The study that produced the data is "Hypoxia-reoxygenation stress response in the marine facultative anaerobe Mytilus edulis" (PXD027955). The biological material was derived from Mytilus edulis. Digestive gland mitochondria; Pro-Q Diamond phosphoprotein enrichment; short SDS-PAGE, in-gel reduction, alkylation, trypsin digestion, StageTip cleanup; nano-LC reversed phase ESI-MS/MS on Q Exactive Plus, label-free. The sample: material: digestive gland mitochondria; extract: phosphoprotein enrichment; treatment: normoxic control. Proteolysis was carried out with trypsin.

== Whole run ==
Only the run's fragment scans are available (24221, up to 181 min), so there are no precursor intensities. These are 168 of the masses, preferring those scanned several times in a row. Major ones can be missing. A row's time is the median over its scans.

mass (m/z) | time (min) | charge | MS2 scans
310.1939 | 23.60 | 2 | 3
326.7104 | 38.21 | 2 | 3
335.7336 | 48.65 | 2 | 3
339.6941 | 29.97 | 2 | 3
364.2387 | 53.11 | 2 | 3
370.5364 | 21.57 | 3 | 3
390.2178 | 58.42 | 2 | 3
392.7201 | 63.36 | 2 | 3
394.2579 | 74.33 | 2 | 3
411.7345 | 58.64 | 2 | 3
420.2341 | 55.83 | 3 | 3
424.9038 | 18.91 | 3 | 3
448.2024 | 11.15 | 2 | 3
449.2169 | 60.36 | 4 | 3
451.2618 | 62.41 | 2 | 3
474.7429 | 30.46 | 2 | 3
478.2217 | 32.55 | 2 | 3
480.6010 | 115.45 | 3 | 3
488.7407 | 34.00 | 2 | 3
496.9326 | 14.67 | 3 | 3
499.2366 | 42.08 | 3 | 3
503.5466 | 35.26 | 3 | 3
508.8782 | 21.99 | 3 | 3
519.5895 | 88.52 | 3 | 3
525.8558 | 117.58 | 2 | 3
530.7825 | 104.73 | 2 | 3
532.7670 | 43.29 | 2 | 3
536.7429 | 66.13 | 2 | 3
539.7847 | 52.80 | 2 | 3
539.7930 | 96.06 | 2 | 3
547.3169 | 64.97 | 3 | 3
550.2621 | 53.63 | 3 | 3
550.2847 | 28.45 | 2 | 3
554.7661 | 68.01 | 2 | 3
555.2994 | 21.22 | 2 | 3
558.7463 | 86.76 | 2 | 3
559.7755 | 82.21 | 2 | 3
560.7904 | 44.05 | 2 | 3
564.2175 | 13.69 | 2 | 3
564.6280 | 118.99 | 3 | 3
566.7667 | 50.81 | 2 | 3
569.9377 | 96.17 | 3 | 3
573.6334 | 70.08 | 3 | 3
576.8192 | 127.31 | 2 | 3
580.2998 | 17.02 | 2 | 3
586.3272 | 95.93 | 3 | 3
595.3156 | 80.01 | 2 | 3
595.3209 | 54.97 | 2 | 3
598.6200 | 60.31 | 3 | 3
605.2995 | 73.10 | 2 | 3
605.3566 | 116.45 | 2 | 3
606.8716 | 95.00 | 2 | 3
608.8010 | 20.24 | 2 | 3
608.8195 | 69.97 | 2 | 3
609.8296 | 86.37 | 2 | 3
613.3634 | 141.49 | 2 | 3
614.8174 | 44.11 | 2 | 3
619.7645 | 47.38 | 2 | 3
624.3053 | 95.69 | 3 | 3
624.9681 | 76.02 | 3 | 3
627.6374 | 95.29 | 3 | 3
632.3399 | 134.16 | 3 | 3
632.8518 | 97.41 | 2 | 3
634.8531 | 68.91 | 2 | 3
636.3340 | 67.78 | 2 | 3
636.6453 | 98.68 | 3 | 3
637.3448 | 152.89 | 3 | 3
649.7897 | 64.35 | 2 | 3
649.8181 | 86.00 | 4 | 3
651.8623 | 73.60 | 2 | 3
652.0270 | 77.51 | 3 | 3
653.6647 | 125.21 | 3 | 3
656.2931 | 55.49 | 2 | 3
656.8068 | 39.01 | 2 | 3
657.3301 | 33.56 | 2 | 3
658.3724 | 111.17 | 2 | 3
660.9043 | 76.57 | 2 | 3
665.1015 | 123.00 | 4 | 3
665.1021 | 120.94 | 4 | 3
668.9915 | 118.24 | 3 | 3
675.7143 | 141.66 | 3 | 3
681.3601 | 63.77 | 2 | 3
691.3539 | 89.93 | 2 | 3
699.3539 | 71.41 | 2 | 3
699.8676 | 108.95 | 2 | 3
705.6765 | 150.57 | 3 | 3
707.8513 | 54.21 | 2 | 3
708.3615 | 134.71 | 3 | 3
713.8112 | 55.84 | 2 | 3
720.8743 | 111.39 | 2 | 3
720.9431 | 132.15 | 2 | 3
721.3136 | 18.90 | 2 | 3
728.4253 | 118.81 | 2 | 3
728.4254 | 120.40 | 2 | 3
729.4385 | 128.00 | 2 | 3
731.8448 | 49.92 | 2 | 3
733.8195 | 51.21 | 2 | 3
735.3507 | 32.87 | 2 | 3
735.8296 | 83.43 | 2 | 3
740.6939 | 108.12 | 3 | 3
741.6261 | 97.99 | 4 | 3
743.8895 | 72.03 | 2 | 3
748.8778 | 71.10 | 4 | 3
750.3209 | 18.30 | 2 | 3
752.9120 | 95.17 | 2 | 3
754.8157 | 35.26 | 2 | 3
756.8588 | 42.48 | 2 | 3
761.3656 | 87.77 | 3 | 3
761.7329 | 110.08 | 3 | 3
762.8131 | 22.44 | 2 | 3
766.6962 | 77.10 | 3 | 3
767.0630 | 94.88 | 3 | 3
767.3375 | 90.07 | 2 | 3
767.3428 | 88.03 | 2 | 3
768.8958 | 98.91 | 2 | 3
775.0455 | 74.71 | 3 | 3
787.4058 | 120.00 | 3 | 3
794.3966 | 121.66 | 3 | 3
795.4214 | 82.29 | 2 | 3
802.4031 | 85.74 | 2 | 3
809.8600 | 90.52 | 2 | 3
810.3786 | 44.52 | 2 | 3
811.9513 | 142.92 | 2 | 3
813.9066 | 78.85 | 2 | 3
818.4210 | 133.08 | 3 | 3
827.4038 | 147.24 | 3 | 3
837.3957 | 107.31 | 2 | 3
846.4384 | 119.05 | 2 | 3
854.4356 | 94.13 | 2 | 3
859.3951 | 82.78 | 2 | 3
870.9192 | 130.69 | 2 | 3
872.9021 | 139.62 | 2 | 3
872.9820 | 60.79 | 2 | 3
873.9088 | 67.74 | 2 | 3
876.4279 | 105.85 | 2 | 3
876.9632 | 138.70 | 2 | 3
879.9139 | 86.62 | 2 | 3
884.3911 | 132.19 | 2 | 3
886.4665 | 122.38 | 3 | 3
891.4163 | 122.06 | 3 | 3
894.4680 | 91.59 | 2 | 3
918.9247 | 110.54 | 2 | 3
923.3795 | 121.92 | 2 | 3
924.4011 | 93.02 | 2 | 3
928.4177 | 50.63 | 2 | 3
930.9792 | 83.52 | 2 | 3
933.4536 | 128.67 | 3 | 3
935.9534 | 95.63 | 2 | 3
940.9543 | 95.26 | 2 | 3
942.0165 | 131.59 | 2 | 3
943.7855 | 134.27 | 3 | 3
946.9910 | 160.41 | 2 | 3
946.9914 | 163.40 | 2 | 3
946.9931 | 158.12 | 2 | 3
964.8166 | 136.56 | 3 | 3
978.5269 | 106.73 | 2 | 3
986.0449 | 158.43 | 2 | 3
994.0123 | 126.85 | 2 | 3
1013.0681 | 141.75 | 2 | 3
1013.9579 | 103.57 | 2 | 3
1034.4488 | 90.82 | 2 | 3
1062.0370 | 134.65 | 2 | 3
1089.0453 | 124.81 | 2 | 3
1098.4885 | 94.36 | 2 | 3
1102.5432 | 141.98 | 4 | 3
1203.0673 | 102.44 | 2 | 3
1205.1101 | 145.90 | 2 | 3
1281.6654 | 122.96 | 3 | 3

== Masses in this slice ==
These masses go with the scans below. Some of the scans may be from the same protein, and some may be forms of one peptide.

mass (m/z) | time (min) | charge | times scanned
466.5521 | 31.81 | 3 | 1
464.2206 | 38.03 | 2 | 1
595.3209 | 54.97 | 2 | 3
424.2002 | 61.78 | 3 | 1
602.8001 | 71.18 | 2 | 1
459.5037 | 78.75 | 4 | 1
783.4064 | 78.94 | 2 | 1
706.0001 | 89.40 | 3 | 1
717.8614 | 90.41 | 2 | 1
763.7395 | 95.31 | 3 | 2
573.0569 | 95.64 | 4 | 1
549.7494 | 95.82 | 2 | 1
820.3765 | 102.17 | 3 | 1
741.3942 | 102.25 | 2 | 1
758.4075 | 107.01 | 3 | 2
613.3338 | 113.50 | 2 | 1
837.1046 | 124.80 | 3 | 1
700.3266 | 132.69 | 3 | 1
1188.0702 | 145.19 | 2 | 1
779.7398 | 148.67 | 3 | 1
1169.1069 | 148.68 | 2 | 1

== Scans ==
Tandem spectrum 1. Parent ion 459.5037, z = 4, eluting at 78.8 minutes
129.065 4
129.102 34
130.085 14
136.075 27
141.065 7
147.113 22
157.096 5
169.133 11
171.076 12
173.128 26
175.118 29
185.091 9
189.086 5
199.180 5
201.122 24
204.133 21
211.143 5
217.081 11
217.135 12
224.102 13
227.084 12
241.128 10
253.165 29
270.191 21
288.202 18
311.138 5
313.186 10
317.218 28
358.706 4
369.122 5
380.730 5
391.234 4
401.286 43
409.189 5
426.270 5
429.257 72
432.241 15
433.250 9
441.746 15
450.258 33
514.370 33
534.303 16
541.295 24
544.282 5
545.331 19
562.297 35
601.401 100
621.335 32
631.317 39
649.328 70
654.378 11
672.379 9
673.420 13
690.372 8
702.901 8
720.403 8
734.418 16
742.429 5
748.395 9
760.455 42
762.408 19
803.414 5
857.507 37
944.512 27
Marked peaks:
mz,ion
429.257,y8++
649.328,b5
760.455,y7
631.317,b5-H2O
857.507,y8
562.297,b4
129.102,y1-H2O
621.335,a5
253.165,b2-NH3
317.218,y3
136.075,Y immonium
173.128,internal SL-CO
541.295,internal PSKLD
201.122,internal SL
147.113,y1
204.133,y2
270.191,b2
545.331,y5
762.408,b6
734.418,a6
534.303,a4
432.241,y4
130.085,y1-NH3
673.420,y6
217.081,internal ES
654.378,internal PSKLDL
313.186,internal PSK
185.091,internal PS
433.250,b3
544.282,b4-H2O
189.086,internal ES-CO
426.270,internal PSKL
157.096,internal PS-CO
380.730,y7++
Shortlist:
#1 IRYESLTDPSKLDLGK, near certain

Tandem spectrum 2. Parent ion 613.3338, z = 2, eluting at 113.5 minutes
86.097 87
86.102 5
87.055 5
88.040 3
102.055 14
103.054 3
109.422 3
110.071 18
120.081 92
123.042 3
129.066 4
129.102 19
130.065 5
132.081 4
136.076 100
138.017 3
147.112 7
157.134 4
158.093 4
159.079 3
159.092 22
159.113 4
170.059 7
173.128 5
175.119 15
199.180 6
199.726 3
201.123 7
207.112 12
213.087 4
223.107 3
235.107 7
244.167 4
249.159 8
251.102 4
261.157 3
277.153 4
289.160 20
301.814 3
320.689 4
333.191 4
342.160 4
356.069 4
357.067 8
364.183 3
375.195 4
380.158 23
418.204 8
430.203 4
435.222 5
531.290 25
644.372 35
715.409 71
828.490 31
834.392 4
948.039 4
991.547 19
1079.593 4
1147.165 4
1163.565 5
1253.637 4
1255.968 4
Marked peaks:
mz,ion
136.076,Y immonium
120.081,F immonium
86.097,L/I immonium
715.409,y7
644.372,y6
828.490,y8
531.290,y5
380.158,b3-H2O
289.160,y3
991.547,y9
175.119,y1
102.055,E immonium
207.112,a2
249.159,internal YL-CO
418.204,y4
235.107,b2
435.222,internal SYLA
158.093,y1-NH3
251.102,internal SY
277.153,internal YL
223.107,internal SY-CO
Shortlist:
#1 FSYLAIIEGGR, near certain

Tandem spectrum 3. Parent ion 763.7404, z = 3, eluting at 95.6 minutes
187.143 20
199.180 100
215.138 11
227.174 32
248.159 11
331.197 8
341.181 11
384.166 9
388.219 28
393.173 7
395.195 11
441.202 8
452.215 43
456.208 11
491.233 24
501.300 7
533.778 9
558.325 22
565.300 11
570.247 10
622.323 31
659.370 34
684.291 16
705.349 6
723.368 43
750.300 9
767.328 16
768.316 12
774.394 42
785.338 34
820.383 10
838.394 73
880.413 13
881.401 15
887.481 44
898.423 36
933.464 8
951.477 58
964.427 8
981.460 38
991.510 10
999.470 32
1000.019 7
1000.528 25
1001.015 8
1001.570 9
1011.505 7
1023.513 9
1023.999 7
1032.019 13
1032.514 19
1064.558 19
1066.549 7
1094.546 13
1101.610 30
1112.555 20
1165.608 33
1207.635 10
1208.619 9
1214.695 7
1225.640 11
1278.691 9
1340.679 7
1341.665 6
Marked peaks:
mz,ion
199.180,a2
838.394,y8
951.477,y9
887.481,y9-CH4SO
452.215,y4
723.368,y7
774.394,y8-CH4SO
659.370,y7-CH4SO
1165.608,y11
227.174,b2
622.323,y6
1101.610,y11-CH4SO
388.219,y4-CH4SO
558.325,y6-CH4SO
187.143,internal TL-CO
1064.558,y10
1032.514,y19++ isotope
684.291,internal PDKDNN
1032.019,y19++
1225.640,b11
565.300,y5
456.208,internal PDKD
215.138,internal TL
248.159,y2
395.195,y3
341.181,internal PDK
820.383,y8-H2O
570.247,internal PDKDN
1207.635,b11-H2O
1208.619,b11-NH3
1023.513,y19-NH3++
1278.691,y12
331.197,y3-CH4SO
933.464,y9-H2O
1000.019,y19-CH4SO++
1011.505,b9
1214.695,y12-CH4SO
501.300,y5-CH4SO
Shortlist:
#1 IIPDKDNNTLTIIDTGIGM[Oxidation]TK, near certain

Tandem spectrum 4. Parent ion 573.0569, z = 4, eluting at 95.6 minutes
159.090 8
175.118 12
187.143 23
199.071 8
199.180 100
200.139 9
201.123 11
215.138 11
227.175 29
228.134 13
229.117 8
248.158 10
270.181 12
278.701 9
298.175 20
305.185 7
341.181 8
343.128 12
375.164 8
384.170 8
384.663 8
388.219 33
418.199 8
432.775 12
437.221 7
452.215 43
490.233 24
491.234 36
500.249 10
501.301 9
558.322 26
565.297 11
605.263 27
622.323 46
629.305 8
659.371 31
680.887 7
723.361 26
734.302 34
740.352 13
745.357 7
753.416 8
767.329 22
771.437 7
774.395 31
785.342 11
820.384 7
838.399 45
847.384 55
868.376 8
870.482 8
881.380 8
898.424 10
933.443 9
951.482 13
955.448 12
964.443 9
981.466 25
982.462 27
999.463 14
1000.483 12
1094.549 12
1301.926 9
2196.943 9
Same neutral mass as scan 3, at another charge and at about the same time. The peaks in common include that scan's b2, y2, y4, y5, y6, y7, y8 and y9.
Marked peaks:
mz,ion
199.180,a2
622.323,y6
838.399,y8
452.215,y4
388.219,y4-CH4SO
774.395,y8-CH4SO
659.371,y7-CH4SO
227.175,b2
558.322,y6-CH4SO
723.361,y7
951.482,y9
228.134,internal GIG
565.297,y5
248.158,y2
501.301,y5-CH4SO
341.181,internal PDK
820.384,y8-H2O
Shortlist:
#1 IIPDKDNNTLTIIDTGIGM[Oxidation]TK, very likely

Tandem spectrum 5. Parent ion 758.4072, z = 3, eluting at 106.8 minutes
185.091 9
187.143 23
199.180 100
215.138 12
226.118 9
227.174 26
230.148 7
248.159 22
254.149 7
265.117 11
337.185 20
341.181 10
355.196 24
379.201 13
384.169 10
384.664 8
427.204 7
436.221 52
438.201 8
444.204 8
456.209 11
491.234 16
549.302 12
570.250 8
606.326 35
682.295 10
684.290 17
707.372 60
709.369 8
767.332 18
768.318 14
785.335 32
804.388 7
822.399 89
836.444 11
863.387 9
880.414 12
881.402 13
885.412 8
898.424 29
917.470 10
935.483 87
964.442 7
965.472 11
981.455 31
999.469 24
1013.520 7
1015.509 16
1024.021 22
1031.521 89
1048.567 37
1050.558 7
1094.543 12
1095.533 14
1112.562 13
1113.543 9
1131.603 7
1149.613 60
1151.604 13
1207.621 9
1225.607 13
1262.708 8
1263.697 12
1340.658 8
Compared with scan 4, the neutral mass is about 16.00 Da lighter. The peaks in common include scan 4's b2 and y2. Moved by the same mass: scan 4's y4 to 436.221, y5 to 549.302, y6 to 606.326, y7 to 707.372, y8 to 822.399.
Marked peaks:
mz,ion
199.180,a2
822.399,y8
935.483,y9
1149.613,y11
707.372,y7
436.221,y4
1048.567,y10
606.326,y6
227.174,b2
187.143,internal TL-CO
248.159,y2
1024.021,y19++
684.290,internal PDKDNN
1015.509,y19-NH3++
379.201,y3
215.138,internal TL
549.302,y5
456.209,internal PDKD
341.181,internal PDK
917.470,y9-H2O
1207.621,b11-H2O
570.250,internal PDKDN
1262.708,y12
1013.520,b19++
804.388,y8-H2O
1131.603,y11-H2O
230.148,y2-H2O
Shortlist:
#1 IIPDKDNNTLTIIDTGIGMTK, near certain

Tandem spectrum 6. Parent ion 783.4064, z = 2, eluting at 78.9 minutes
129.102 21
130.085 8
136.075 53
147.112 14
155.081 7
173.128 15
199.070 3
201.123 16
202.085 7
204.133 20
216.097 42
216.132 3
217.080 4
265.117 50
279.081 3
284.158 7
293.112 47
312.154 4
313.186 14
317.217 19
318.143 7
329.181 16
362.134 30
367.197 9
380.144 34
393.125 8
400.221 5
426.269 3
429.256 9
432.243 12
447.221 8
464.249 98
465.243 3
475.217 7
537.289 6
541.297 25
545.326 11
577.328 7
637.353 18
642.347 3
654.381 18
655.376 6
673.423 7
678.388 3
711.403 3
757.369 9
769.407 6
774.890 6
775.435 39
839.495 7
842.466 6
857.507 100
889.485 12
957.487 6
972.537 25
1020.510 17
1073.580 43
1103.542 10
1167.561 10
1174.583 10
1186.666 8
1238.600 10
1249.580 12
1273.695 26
Compared with scan 1, the neutral mass is about 269.19 Da lighter. Shared peaks include that scan's y1, y2, y3, y4, y5, y6, y8 and y8++. Moved by the same mass: that scan's b4 to 293.112 (b2 here), b5 to 380.144 (b3 here).
Marked peaks:
mz,ion
857.507,y8
136.075,Y immonium
265.117,a2
293.112,b2
1073.580,y10
380.144,b3
362.134,b3-H2O
1273.695,y12
541.297,internal PSKLD
972.537,y9
129.102,y1-H2O
204.133,y2
317.217,y3
654.381,internal PSKLDL
637.353,y12++
201.123,internal SL
173.128,internal SL-CO
313.186,internal PSK
147.112,y1
432.243,y4
1249.580,b11
545.326,y5
429.256,y8++
130.085,y1-NH3
1186.666,y11
839.495,y8-H2O
475.217,b4-H2O
673.423,y6
537.289,y10++
774.890,parent-NH3++
217.080,internal ES
199.070,internal ES-H2O
426.269,internal PSKL
216.132,internal SK
Shortlist:
#1 YESLTDPSKLDLGK, near certain
Probable second peptide in the scan: TNLAM[Oxidation]MNPTLPGYK, charge 2, m/z 783.88; its peaks: b2 216.097, b3 329.181, y3 367.197, b4 400.221, y4 464.249, y5 577.328, y7 775.435, y9 1020.510

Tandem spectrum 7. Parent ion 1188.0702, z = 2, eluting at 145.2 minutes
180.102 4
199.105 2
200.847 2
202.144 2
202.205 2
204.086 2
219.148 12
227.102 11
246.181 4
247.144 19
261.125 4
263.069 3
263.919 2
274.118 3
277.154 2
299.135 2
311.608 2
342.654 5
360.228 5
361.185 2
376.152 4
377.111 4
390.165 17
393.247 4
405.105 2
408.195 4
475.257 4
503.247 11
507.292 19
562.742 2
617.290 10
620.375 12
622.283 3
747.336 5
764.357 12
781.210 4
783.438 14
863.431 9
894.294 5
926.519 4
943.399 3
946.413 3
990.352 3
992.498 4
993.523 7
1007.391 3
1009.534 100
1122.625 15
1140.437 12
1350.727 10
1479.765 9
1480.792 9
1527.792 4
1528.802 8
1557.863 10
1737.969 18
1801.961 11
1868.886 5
Marked peaks:
mz,ion
1009.534,y8
247.144,b2
507.292,y4
390.165,internal PEY
1122.625,y9
783.438,y6
1140.437,b9
620.375,y5
219.148,a2
764.357,internal PEYLNF
227.102,internal PE
503.247,internal IPEY
1350.727,y11
617.290,internal PEYLN
1479.765,y12
360.228,b3
1868.886,y15
393.247,y3
992.498,y8-NH3
246.181,y2
377.111,internal M[Oxidation]DN
408.195,internal FIM[Oxidation]
376.152,internal IM[Oxidation]D
261.125,internal IM[Oxidation]
263.069,internal M[Oxidation]D
1007.391,b8-H2O
622.283,b5
361.185,internal NFV
277.154,internal YL
199.105,internal PE-CO
405.105,internal C[Carbamidomethyl]ED
Shortlist:
#1 VFIM[Oxidation]DNC[Carbamidomethyl]EDLIPEYLNFVK, near certain

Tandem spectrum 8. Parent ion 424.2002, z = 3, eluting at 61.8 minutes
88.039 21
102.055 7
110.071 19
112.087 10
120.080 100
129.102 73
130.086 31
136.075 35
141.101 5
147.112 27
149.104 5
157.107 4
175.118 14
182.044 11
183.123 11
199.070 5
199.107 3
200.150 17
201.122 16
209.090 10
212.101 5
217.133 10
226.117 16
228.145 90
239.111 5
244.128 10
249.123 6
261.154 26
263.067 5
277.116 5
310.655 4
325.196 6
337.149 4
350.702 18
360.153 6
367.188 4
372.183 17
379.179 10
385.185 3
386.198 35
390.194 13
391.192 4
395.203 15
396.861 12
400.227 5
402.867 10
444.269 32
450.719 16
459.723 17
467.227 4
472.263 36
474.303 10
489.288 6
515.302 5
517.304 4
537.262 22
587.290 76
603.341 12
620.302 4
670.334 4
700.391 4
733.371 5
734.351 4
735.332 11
Marked peaks:
mz,ion
120.080,F immonium
228.145,b2
587.290,b5
129.102,y1-H2O
472.263,b4
444.269,a4
130.086,y1-NH3
147.112,y1
261.154,y2
537.262,y4
88.039,D immonium
200.150,a2
372.183,y3-H2O
390.194,y3
244.128,y2-NH3
402.867,parent-CH4SO+++
112.087,R-NH3 immonium
102.055,E immonium
249.123,internal FE-CO
325.196,b3
360.153,internal PFD
277.116,internal FE
263.067,internal DM[Oxidation]
620.302,y5-CH4SO
Shortlist:
#1 RAPFDM[Oxidation]FENK, near certain

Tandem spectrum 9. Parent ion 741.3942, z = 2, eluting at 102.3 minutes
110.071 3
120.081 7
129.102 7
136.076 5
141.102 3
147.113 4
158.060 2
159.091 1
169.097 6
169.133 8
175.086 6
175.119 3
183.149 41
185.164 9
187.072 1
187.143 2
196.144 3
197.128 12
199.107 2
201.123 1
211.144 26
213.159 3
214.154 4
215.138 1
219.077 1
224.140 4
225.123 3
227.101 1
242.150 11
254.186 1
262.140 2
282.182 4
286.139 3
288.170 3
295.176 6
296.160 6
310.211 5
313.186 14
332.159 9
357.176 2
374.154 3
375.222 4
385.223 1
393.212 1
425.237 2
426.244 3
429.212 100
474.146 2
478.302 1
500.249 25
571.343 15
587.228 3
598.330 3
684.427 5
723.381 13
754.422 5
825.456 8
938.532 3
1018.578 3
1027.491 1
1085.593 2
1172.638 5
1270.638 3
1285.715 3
Marked peaks: none
Shortlist: none found

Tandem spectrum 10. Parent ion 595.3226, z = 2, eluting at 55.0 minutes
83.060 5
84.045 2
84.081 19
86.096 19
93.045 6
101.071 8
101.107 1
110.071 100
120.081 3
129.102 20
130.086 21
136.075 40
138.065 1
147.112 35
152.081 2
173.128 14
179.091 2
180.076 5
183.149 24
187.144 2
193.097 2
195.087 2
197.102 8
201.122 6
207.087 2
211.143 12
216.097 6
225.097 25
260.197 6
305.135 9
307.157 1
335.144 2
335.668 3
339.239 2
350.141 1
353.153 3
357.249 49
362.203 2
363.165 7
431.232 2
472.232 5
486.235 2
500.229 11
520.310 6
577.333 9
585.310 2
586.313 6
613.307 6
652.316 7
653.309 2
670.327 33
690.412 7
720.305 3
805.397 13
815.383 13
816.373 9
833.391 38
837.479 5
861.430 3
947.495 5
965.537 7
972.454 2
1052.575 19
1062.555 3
Marked peaks:
mz,ion
110.071,H immonium
357.249,y3
136.075,Y immonium
833.391,b7
147.112,y1
670.327,b6
225.097,b2
183.149,internal PI-CO
130.086,y1-NH3
129.102,y1-H2O
84.081,K-NH3 immonium
1052.575,y9
86.096,L/I immonium
805.397,a7
815.383,b7-H2O
211.143,internal PI
500.229,b4
816.373,b7-NH3
577.333,y5
101.071,Q immonium
197.102,a2
363.165,internal SQF
652.316,b6-H2O
690.412,y6
965.537,y8
586.313,parent-H2O++
260.197,y2
613.307,b5
216.097,internal SQ
520.310,y4
837.479,y7
472.232,a4
353.153,b3
120.081,F immonium
335.668,b6++
207.087,b2-H2O
84.045,Q-NH3 immonium
335.144,b3-H2O
653.309,b6-NH3
339.239,y3-H2O
585.310,a5
101.107,K immonium
307.157,b5++
Shortlist:
#1 HSQFIGYPIK, near certain

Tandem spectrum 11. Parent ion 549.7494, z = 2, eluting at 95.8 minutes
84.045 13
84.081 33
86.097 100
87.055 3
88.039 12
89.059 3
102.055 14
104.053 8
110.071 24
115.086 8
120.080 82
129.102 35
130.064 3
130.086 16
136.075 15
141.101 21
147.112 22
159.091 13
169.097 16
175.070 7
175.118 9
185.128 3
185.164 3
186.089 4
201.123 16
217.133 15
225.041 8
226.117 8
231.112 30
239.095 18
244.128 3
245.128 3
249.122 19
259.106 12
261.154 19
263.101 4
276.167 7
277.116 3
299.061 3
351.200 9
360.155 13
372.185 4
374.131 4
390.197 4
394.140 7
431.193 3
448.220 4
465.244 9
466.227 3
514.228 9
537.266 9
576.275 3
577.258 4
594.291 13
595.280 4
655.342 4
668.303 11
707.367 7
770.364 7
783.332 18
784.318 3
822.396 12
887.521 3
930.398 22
Against scan 8, this peptide measures about 172.09 Da lighter. Shared peaks include that scan's y1, y2, y3 and y4.
Marked peaks:
mz,ion
120.080,F immonium
129.102,y1-H2O
84.081,K-NH3 immonium
930.398,y7
147.112,y1
141.101,a2
261.154,y2
783.332,y6
169.097,b2
130.086,y1-NH3
102.055,E immonium
84.045,E-H2O immonium
360.155,internal PFD
88.039,D immonium
668.303,y5
514.228,y8++
537.266,y4
104.053,M immonium
394.140,internal FDM
372.185,y3-H2O
390.197,y3
87.055,N immonium
244.128,y2-NH3
431.193,b4
Shortlist:
#1 APFDMFENK, near certain

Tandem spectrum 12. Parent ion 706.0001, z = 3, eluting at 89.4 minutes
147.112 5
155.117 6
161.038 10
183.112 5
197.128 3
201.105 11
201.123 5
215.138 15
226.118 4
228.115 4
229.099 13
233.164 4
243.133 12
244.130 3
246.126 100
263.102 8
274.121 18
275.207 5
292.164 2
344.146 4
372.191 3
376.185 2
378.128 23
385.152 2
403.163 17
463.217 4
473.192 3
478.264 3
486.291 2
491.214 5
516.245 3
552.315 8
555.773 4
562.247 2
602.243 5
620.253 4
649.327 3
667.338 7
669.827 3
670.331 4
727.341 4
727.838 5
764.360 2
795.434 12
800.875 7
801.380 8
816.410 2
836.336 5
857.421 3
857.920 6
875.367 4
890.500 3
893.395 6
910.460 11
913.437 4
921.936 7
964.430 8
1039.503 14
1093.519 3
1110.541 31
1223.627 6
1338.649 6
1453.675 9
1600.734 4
Marked peaks:
mz,ion
246.126,a2
1110.541,y9
378.128,internal FDD
274.121,b2
403.163,b3
215.138,internal IE-CO
1039.503,y8
243.133,internal IE
795.434,y6
910.460,y7
1453.675,y12
801.380,y13++ isotope
263.102,internal FD
552.315,y4
800.875,y13++
921.936,y15++
667.338,y5
1223.627,y10
1338.649,y11
275.207,y2
491.214,internal LFDD
147.112,y1
727.838,y12++ isotope
727.341,y12++
555.773,y9++
670.331,y11++ isotope
344.146,internal DDI
1600.734,y13
516.245,b4
1093.519,y9-NH3
649.327,y5-H2O
669.827,y11++
857.421,y14++
244.130,internal DK
376.185,internal LFD
385.152,b3-H2O
292.164,internal YK
Shortlist:
#1 C[Carbamidomethyl]IELFDDIAEDKDNYKK, near certain

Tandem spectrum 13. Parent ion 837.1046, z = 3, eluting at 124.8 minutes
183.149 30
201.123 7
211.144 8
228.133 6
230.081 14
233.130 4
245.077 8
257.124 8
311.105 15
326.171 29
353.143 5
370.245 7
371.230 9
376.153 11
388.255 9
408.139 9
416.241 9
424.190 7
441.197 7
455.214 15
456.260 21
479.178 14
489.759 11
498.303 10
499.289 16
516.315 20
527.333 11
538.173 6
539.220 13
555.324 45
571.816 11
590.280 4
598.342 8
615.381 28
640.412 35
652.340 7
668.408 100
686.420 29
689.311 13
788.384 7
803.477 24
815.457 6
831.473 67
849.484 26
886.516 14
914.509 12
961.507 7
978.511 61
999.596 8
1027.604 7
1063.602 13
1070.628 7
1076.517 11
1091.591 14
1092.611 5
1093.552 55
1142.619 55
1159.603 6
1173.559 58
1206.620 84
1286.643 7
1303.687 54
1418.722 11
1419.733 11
Marked peaks:
mz,ion
668.408,b6
1206.620,b10
831.473,b7
978.511,b8
1093.552,y9
1142.619,b10-CH4SO
1303.687,b11
555.324,b5
640.412,a6
183.149,internal PI-CO
686.420,y6
326.171,internal IDP
615.381,y5
849.484,y7
803.477,a7
456.260,b4
516.315,y4
499.289,y4-NH3
455.214,internal PIDE
311.105,internal YM[Oxidation]
1091.591,b9
479.178,internal DEYA
689.311,internal PIDEYA
1063.602,a9
539.220,internal YM[Oxidation]ID
914.509,b8-CH4SO
376.153,internal M[Oxidation]ID
527.333,a5
1076.517,y9-NH3
489.759,b8++
1419.733,y12 isotope
1418.722,y12
498.303,y4-H2O
388.255,y3
408.139,internal DEY
416.241,b7++
371.230,y3-NH3
257.124,internal QQ
245.077,internal DE
211.144,internal PI
652.340,b11++
424.190,internal IYM[Oxidation]
441.197,internal DPID
1286.643,b11-NH3
961.507,y8-NH3
370.245,y3-H2O
228.133,internal VQ
Shortlist:
#1 RGLEVIYM[Oxidation]IDPIDEYAVQQLK, near certain

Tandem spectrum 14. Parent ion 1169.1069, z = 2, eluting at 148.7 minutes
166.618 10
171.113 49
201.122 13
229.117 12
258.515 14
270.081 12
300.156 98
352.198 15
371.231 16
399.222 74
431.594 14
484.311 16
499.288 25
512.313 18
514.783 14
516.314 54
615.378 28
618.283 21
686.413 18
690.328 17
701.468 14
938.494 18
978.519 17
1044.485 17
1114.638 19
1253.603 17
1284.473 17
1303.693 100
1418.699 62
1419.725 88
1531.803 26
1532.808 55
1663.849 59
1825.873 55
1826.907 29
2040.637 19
Compared with scan 13, the neutral mass is about 172.09 Da lighter. The peaks in common include scan 13's y4, y5, y6 and y12.
Marked peaks:
mz,ion
1303.693,y11
300.156,b3
399.222,b4
1418.699,y12
1825.873,y15
516.314,y4
171.113,b2
615.378,y5
1531.803,y13
499.288,y4-NH3
686.413,y6
512.313,b5
978.519,y8
371.231,y3-NH3
484.311,a5
201.122,internal EV-CO
229.117,internal EV
Shortlist:
#1 GLEVIYMIDPIDEYAVQQLK, near certain

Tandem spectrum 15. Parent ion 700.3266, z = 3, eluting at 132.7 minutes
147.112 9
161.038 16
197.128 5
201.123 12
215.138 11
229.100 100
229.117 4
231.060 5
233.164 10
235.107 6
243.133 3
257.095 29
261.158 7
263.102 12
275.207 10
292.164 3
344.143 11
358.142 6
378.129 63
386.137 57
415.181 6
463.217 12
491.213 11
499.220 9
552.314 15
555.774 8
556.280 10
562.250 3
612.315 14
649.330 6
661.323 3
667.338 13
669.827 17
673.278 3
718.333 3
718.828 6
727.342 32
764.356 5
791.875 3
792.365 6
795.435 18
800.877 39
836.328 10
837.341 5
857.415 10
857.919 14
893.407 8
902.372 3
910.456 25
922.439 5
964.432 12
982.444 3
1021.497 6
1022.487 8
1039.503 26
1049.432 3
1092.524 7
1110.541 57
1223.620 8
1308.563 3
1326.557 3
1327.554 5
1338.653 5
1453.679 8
Against scan 12, the neutral mass is about 17.02 Da lighter. The peaks in common include scan 12's y9++, y10, y11, y11++, y12, y12++, y13++ and y14++. Moved by the same mass: scan 12's b2 to 257.095, b3 to 386.137, b4 to 499.220.
Marked peaks:
mz,ion
229.100,a2
378.129,internal FDD
386.137,b3
1110.541,y9
800.877,y13++
727.342,y12++
257.095,b2
1039.503,y8
910.456,y7
795.435,y6
669.827,y11++
552.314,y4
857.919,y14++ isotope
612.315,y10++
667.338,y5
263.102,internal FD
201.123,internal DI-CO
491.213,internal LFDD
344.143,internal DDI
215.138,internal IE-CO
233.164,internal LF-CO
556.280,y9++ isotope
857.415,y14++
275.207,y2
499.220,b4
147.112,y1
555.774,y9++
1453.679,y12
1223.620,y10
261.158,internal LF
1092.524,y9-H2O
1021.497,y8-H2O
235.107,internal FD-CO
415.181,internal DDIA
792.365,y13-NH3++
718.828,y12-NH3++
649.330,y5-H2O
358.142,a3
1338.653,y11
231.060,internal DD
229.117,internal DI
718.333,y12-H2O++
243.133,internal IE
292.164,internal YK
791.875,y13-H2O++
Shortlist:
#1 C[Pyro-carbamidomethyl]IELFDDIAEDKDNYKK, likely

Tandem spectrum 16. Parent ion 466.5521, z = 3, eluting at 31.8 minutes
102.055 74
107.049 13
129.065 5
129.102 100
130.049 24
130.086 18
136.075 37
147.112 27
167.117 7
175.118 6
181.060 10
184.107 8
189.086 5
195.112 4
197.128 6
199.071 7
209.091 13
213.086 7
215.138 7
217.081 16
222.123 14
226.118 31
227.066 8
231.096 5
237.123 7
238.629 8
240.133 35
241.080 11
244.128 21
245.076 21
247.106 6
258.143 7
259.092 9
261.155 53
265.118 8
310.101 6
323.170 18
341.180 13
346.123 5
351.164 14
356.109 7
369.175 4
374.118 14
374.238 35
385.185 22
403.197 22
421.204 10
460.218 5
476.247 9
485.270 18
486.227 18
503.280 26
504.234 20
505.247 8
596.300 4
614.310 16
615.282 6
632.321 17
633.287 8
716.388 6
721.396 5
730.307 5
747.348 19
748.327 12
Marked peaks:
mz,ion
129.102,y1-H2O
102.055,a1
261.155,y2
136.075,Y immonium
374.238,y3
240.133,b2-H2O
147.112,y1
503.280,y4
403.197,b3-H2O
245.076,internal ED
244.128,y2-NH3
747.348,y6
130.086,y1-NH3
485.270,y4-H2O
632.321,y5
614.310,y5-H2O
217.081,internal ED-CO
374.118,internal EDE
241.080,internal EE-H2O
421.204,b3
259.092,internal EE
265.118,internal YT
227.066,internal ED-H2O
633.287,b5-H2O
258.143,b2
356.109,internal EDE-H2O
213.086,internal TE-H2O
237.123,internal YT-CO
247.106,internal YT-H2O
346.123,internal TED
231.096,internal TE
Shortlist:
#1 EKYTEDEELNK, near certain

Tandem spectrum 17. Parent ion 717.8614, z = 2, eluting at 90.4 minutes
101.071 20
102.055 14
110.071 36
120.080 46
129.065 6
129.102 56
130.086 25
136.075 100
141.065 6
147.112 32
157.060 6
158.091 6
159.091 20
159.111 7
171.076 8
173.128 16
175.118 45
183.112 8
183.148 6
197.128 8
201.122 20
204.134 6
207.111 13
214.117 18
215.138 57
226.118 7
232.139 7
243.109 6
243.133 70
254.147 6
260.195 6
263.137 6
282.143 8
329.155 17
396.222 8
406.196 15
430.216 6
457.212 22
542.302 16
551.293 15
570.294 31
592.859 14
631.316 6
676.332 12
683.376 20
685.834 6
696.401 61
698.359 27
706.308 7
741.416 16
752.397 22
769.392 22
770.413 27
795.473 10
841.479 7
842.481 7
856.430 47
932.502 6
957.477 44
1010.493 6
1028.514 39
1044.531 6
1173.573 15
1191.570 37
Marked peaks:
mz,ion
136.075,Y immonium
243.133,b2
215.138,a2
856.430,y7
120.080,F immonium
175.118,y1
957.477,y8
1028.514,y9
1191.570,y10
698.359,y5
769.392,y6
101.071,Q immonium
406.196,b3
1173.573,y10-H2O
551.293,y4
102.055,E immonium
158.091,y1-NH3
1010.493,y9-H2O
Shortlist:
#1 IEYATSAFTQFR with an M+1 precursor, near certain

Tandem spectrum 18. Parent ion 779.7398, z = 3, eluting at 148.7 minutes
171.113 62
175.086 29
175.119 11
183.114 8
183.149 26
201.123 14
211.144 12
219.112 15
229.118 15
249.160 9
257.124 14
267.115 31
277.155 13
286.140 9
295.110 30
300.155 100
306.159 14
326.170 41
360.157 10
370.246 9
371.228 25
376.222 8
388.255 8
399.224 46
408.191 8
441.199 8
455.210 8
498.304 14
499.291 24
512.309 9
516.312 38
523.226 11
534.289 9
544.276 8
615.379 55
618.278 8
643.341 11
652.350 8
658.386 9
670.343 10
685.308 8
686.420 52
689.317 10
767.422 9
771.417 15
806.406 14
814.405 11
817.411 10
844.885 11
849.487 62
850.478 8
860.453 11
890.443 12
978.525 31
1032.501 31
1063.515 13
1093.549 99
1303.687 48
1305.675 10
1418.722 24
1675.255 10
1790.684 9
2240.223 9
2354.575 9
Same neutral mass as scan 14, at another charge and at about the same time. Shared peaks include scan 14's b4, b5, y4, y5, y6, y8, y11 and y12.
Marked peaks:
mz,ion
300.155,b3
1093.549,y9
171.113,b2
849.487,y7
615.379,y5
686.420,y6
1303.687,y11
399.224,b4
326.170,internal IDP
516.312,y4
267.115,internal YM-CO
978.525,y8
295.110,internal YM
183.149,internal PI-CO
371.228,y3-NH3
499.291,y4-NH3
1418.722,y12
229.118,internal EV
201.123,internal EV-CO
257.124,internal QQ
806.406,b7
498.304,y4-H2O
277.155,internal IY
211.144,internal PI
523.226,internal YMID
643.341,y11-H2O++
360.157,internal MID
689.317,internal PIDEYA
370.246,y3-H2O
249.160,internal IY-CO
512.309,b5
441.199,internal DPID
618.278,internal PIDEY
388.255,y3
455.210,internal PIDE
652.350,y11++
376.222,internal VIY
Shortlist:
#1 GLEVIYMIDPIDEYAVQQLK, near certain

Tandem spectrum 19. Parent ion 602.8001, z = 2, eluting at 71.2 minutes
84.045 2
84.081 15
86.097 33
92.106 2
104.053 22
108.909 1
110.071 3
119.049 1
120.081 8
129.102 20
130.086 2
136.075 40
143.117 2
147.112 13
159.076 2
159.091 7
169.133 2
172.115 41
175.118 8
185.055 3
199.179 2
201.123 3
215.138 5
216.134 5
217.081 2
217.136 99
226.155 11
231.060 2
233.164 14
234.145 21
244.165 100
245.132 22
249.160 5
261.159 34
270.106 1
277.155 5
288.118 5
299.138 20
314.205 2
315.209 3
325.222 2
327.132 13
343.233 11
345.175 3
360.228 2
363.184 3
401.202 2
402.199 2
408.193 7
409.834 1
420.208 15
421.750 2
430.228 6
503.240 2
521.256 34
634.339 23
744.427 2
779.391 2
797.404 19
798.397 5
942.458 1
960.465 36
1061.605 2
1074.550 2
Marked peaks:
mz,ion
217.136,a2
136.075,Y immonium
960.465,y8
521.256,y5
86.097,L/I immonium
634.339,y6
245.132,b2
104.053,M immonium
234.145,y2
129.102,y1-H2O
299.138,internal YY-CO
797.404,y7
420.208,y4
84.081,K-NH3 immonium
147.112,y1
327.132,internal YY
408.193,b3
215.138,internal IT
216.134,y2-H2O
288.118,internal TGE
249.160,internal IY-CO
277.155,internal IY
345.175,y3-H2O
363.184,y3
159.076,internal TG
217.081,internal ES
130.086,y1-NH3
401.202,internal ITGE
84.045,E-H2O immonium
503.240,y5-H2O
779.391,y7-H2O
402.199,y4-H2O
942.458,y8-H2O
270.106,internal TGE-H2O
Shortlist:
#1 MIYYITGESK, near certain

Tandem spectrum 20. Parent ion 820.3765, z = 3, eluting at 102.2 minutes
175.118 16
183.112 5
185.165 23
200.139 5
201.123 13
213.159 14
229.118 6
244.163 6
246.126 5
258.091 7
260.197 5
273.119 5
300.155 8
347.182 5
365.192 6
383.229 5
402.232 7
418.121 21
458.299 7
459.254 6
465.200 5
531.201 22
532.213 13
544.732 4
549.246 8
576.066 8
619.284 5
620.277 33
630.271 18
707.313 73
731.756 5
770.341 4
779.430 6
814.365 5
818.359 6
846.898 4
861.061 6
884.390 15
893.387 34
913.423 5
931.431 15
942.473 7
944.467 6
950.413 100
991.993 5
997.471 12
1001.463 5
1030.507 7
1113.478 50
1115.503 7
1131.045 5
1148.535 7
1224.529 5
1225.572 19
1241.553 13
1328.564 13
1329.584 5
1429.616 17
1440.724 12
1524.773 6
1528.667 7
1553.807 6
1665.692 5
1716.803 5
Marked peaks:
mz,ion
950.413,y8
707.313,y6
1113.478,y9
893.387,y7
620.277,y5
185.165,a2
531.201,internal PC[Carbamidomethyl]C[Carbamidomethyl]I
418.121,internal PC[Carbamidomethyl]C[Carbamidomethyl]
630.271,internal PC[Carbamidomethyl]C[Carbamidomethyl]IV
1429.616,y12
175.118,y1
931.431,b8
213.159,b2
1241.553,y10
532.213,y4-NH3
201.123,internal VT
1328.564,y11
549.246,y4
1528.667,y13
1030.507,b9
258.091,internal PC[Carbamidomethyl]
818.359,b7
183.112,internal VT-H2O
913.423,b8-H2O
273.119,internal SAN
383.229,b4-H2O
814.365,parent-H2O+++
1224.529,y10-NH3
Shortlist:
#1 LVTSPC[Carbamidomethyl]C[Carbamidomethyl]IVTSQYGWSANMER, near certain

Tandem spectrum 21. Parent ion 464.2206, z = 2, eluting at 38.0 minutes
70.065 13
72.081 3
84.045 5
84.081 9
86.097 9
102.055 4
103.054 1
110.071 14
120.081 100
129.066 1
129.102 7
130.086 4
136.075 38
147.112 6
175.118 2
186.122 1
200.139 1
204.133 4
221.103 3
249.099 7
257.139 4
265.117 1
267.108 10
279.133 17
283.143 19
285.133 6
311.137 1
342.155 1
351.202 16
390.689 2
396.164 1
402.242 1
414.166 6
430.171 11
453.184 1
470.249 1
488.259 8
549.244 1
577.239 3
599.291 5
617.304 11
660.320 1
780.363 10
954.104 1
Marked peaks:
mz,ion
120.081,F immonium
136.075,Y immonium
283.143,a2
351.202,y3
110.071,H immonium
617.304,y5
430.171,internal YEH
780.363,y6
267.108,internal EH
84.081,K-NH3 immonium
488.259,y4
129.102,y1-H2O
249.099,internal EH-H2O
285.133,internal HF
147.112,y1
599.291,y5-H2O
84.045,E-H2O immonium
257.139,internal HF-CO
204.133,y2
102.055,E immonium
130.086,y1-NH3
577.239,b4
390.689,y6++
549.244,a4
311.137,b2
186.122,y2-H2O
470.249,y4-H2O
342.155,internal HFG
Shortlist:
#1 FYEHFGK, near certain

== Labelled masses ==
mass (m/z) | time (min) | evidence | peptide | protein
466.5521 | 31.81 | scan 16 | EKYTEDEELNK | HSP90A (A0A8S3UNI6)
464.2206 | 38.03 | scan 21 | FYEHFGK | HSP90A (A0A8S3UNI6)
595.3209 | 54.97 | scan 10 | HSQFIGYPIK | HSP90A (A0A8S3UNI6)
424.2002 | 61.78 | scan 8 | RAPFDM[Oxidation]FENK | HSP90A (A0A8S3UNI6)
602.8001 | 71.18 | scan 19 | MIYYITGESK | HSP90A (A0A8S3UNI6)
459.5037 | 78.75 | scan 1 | IRYESLTDPSKLDLGK | HSP90A (A0A8S3UNI6)
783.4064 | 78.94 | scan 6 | YESLTDPSKLDLGK | HSP90A (A0A8S3UNI6)
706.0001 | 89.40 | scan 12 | C[Carbamidomethyl]IELFDDIAEDKDNYKK | HSP90A (A0A8S3UNI6)
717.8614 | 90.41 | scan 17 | IEYATSAFTQFR with an M+1 precursor | ABCG2 (A0A8S3SMD3)
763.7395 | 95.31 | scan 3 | IIPDKDNNTLTIIDTGIGM[Oxidation]TK | HSP90A (A0A8S3UNI6)
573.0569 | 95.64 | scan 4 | IIPDKDNNTLTIIDTGIGM[Oxidation]TK | HSP90A (A0A8S3UNI6)
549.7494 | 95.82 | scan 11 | APFDMFENK | HSP90A (A0A8S3UNI6)
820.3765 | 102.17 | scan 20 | LVTSPC[Carbamidomethyl]C[Carbamidomethyl]IVTSQYGWSANMER | HSP90A (A0A8S3UNI6)
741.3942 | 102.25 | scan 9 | no label | -
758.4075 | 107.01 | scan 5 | IIPDKDNNTLTIIDTGIGMTK | HSP90A (A0A8S3UNI6)
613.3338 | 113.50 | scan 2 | FSYLAIIEGGR | protein-tyrosine-phosphatase (A0A8S3TGL1)
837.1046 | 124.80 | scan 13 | RGLEVIYM[Oxidation]IDPIDEYAVQQLK | HSP90A (A0A8S3UNI6)
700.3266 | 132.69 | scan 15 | C[Pyro-carbamidomethyl]IELFDDIAEDKDNYKK (uncertain) | HSP90A (A0A8S3UNI6), if the peptide is right
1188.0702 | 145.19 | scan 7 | VFIM[Oxidation]DNC[Carbamidomethyl]EDLIPEYLNFVK | HSP90A (A0A8S3UNI6)
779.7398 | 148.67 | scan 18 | GLEVIYMIDPIDEYAVQQLK | HSP90A (A0A8S3UNI6)
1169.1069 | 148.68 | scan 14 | GLEVIYMIDPIDEYAVQQLK | HSP90A (A0A8S3UNI6)

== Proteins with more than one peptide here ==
- Scans 1, 3, 4, 5, 6, 7, 8, 10, 11, 12, 13, 14, 16, 18, 19, 20 and 21: 14 peptides of HSP90A (MEDL_57432, A0A8S3UNI6). These scans cover residues 312-327, 333-353, 464-473, 531-541, 595-604, 617-635, 669-692, 739-748, 763-783 and 841-861 of its 979 residues. Scan 15 may belong here too.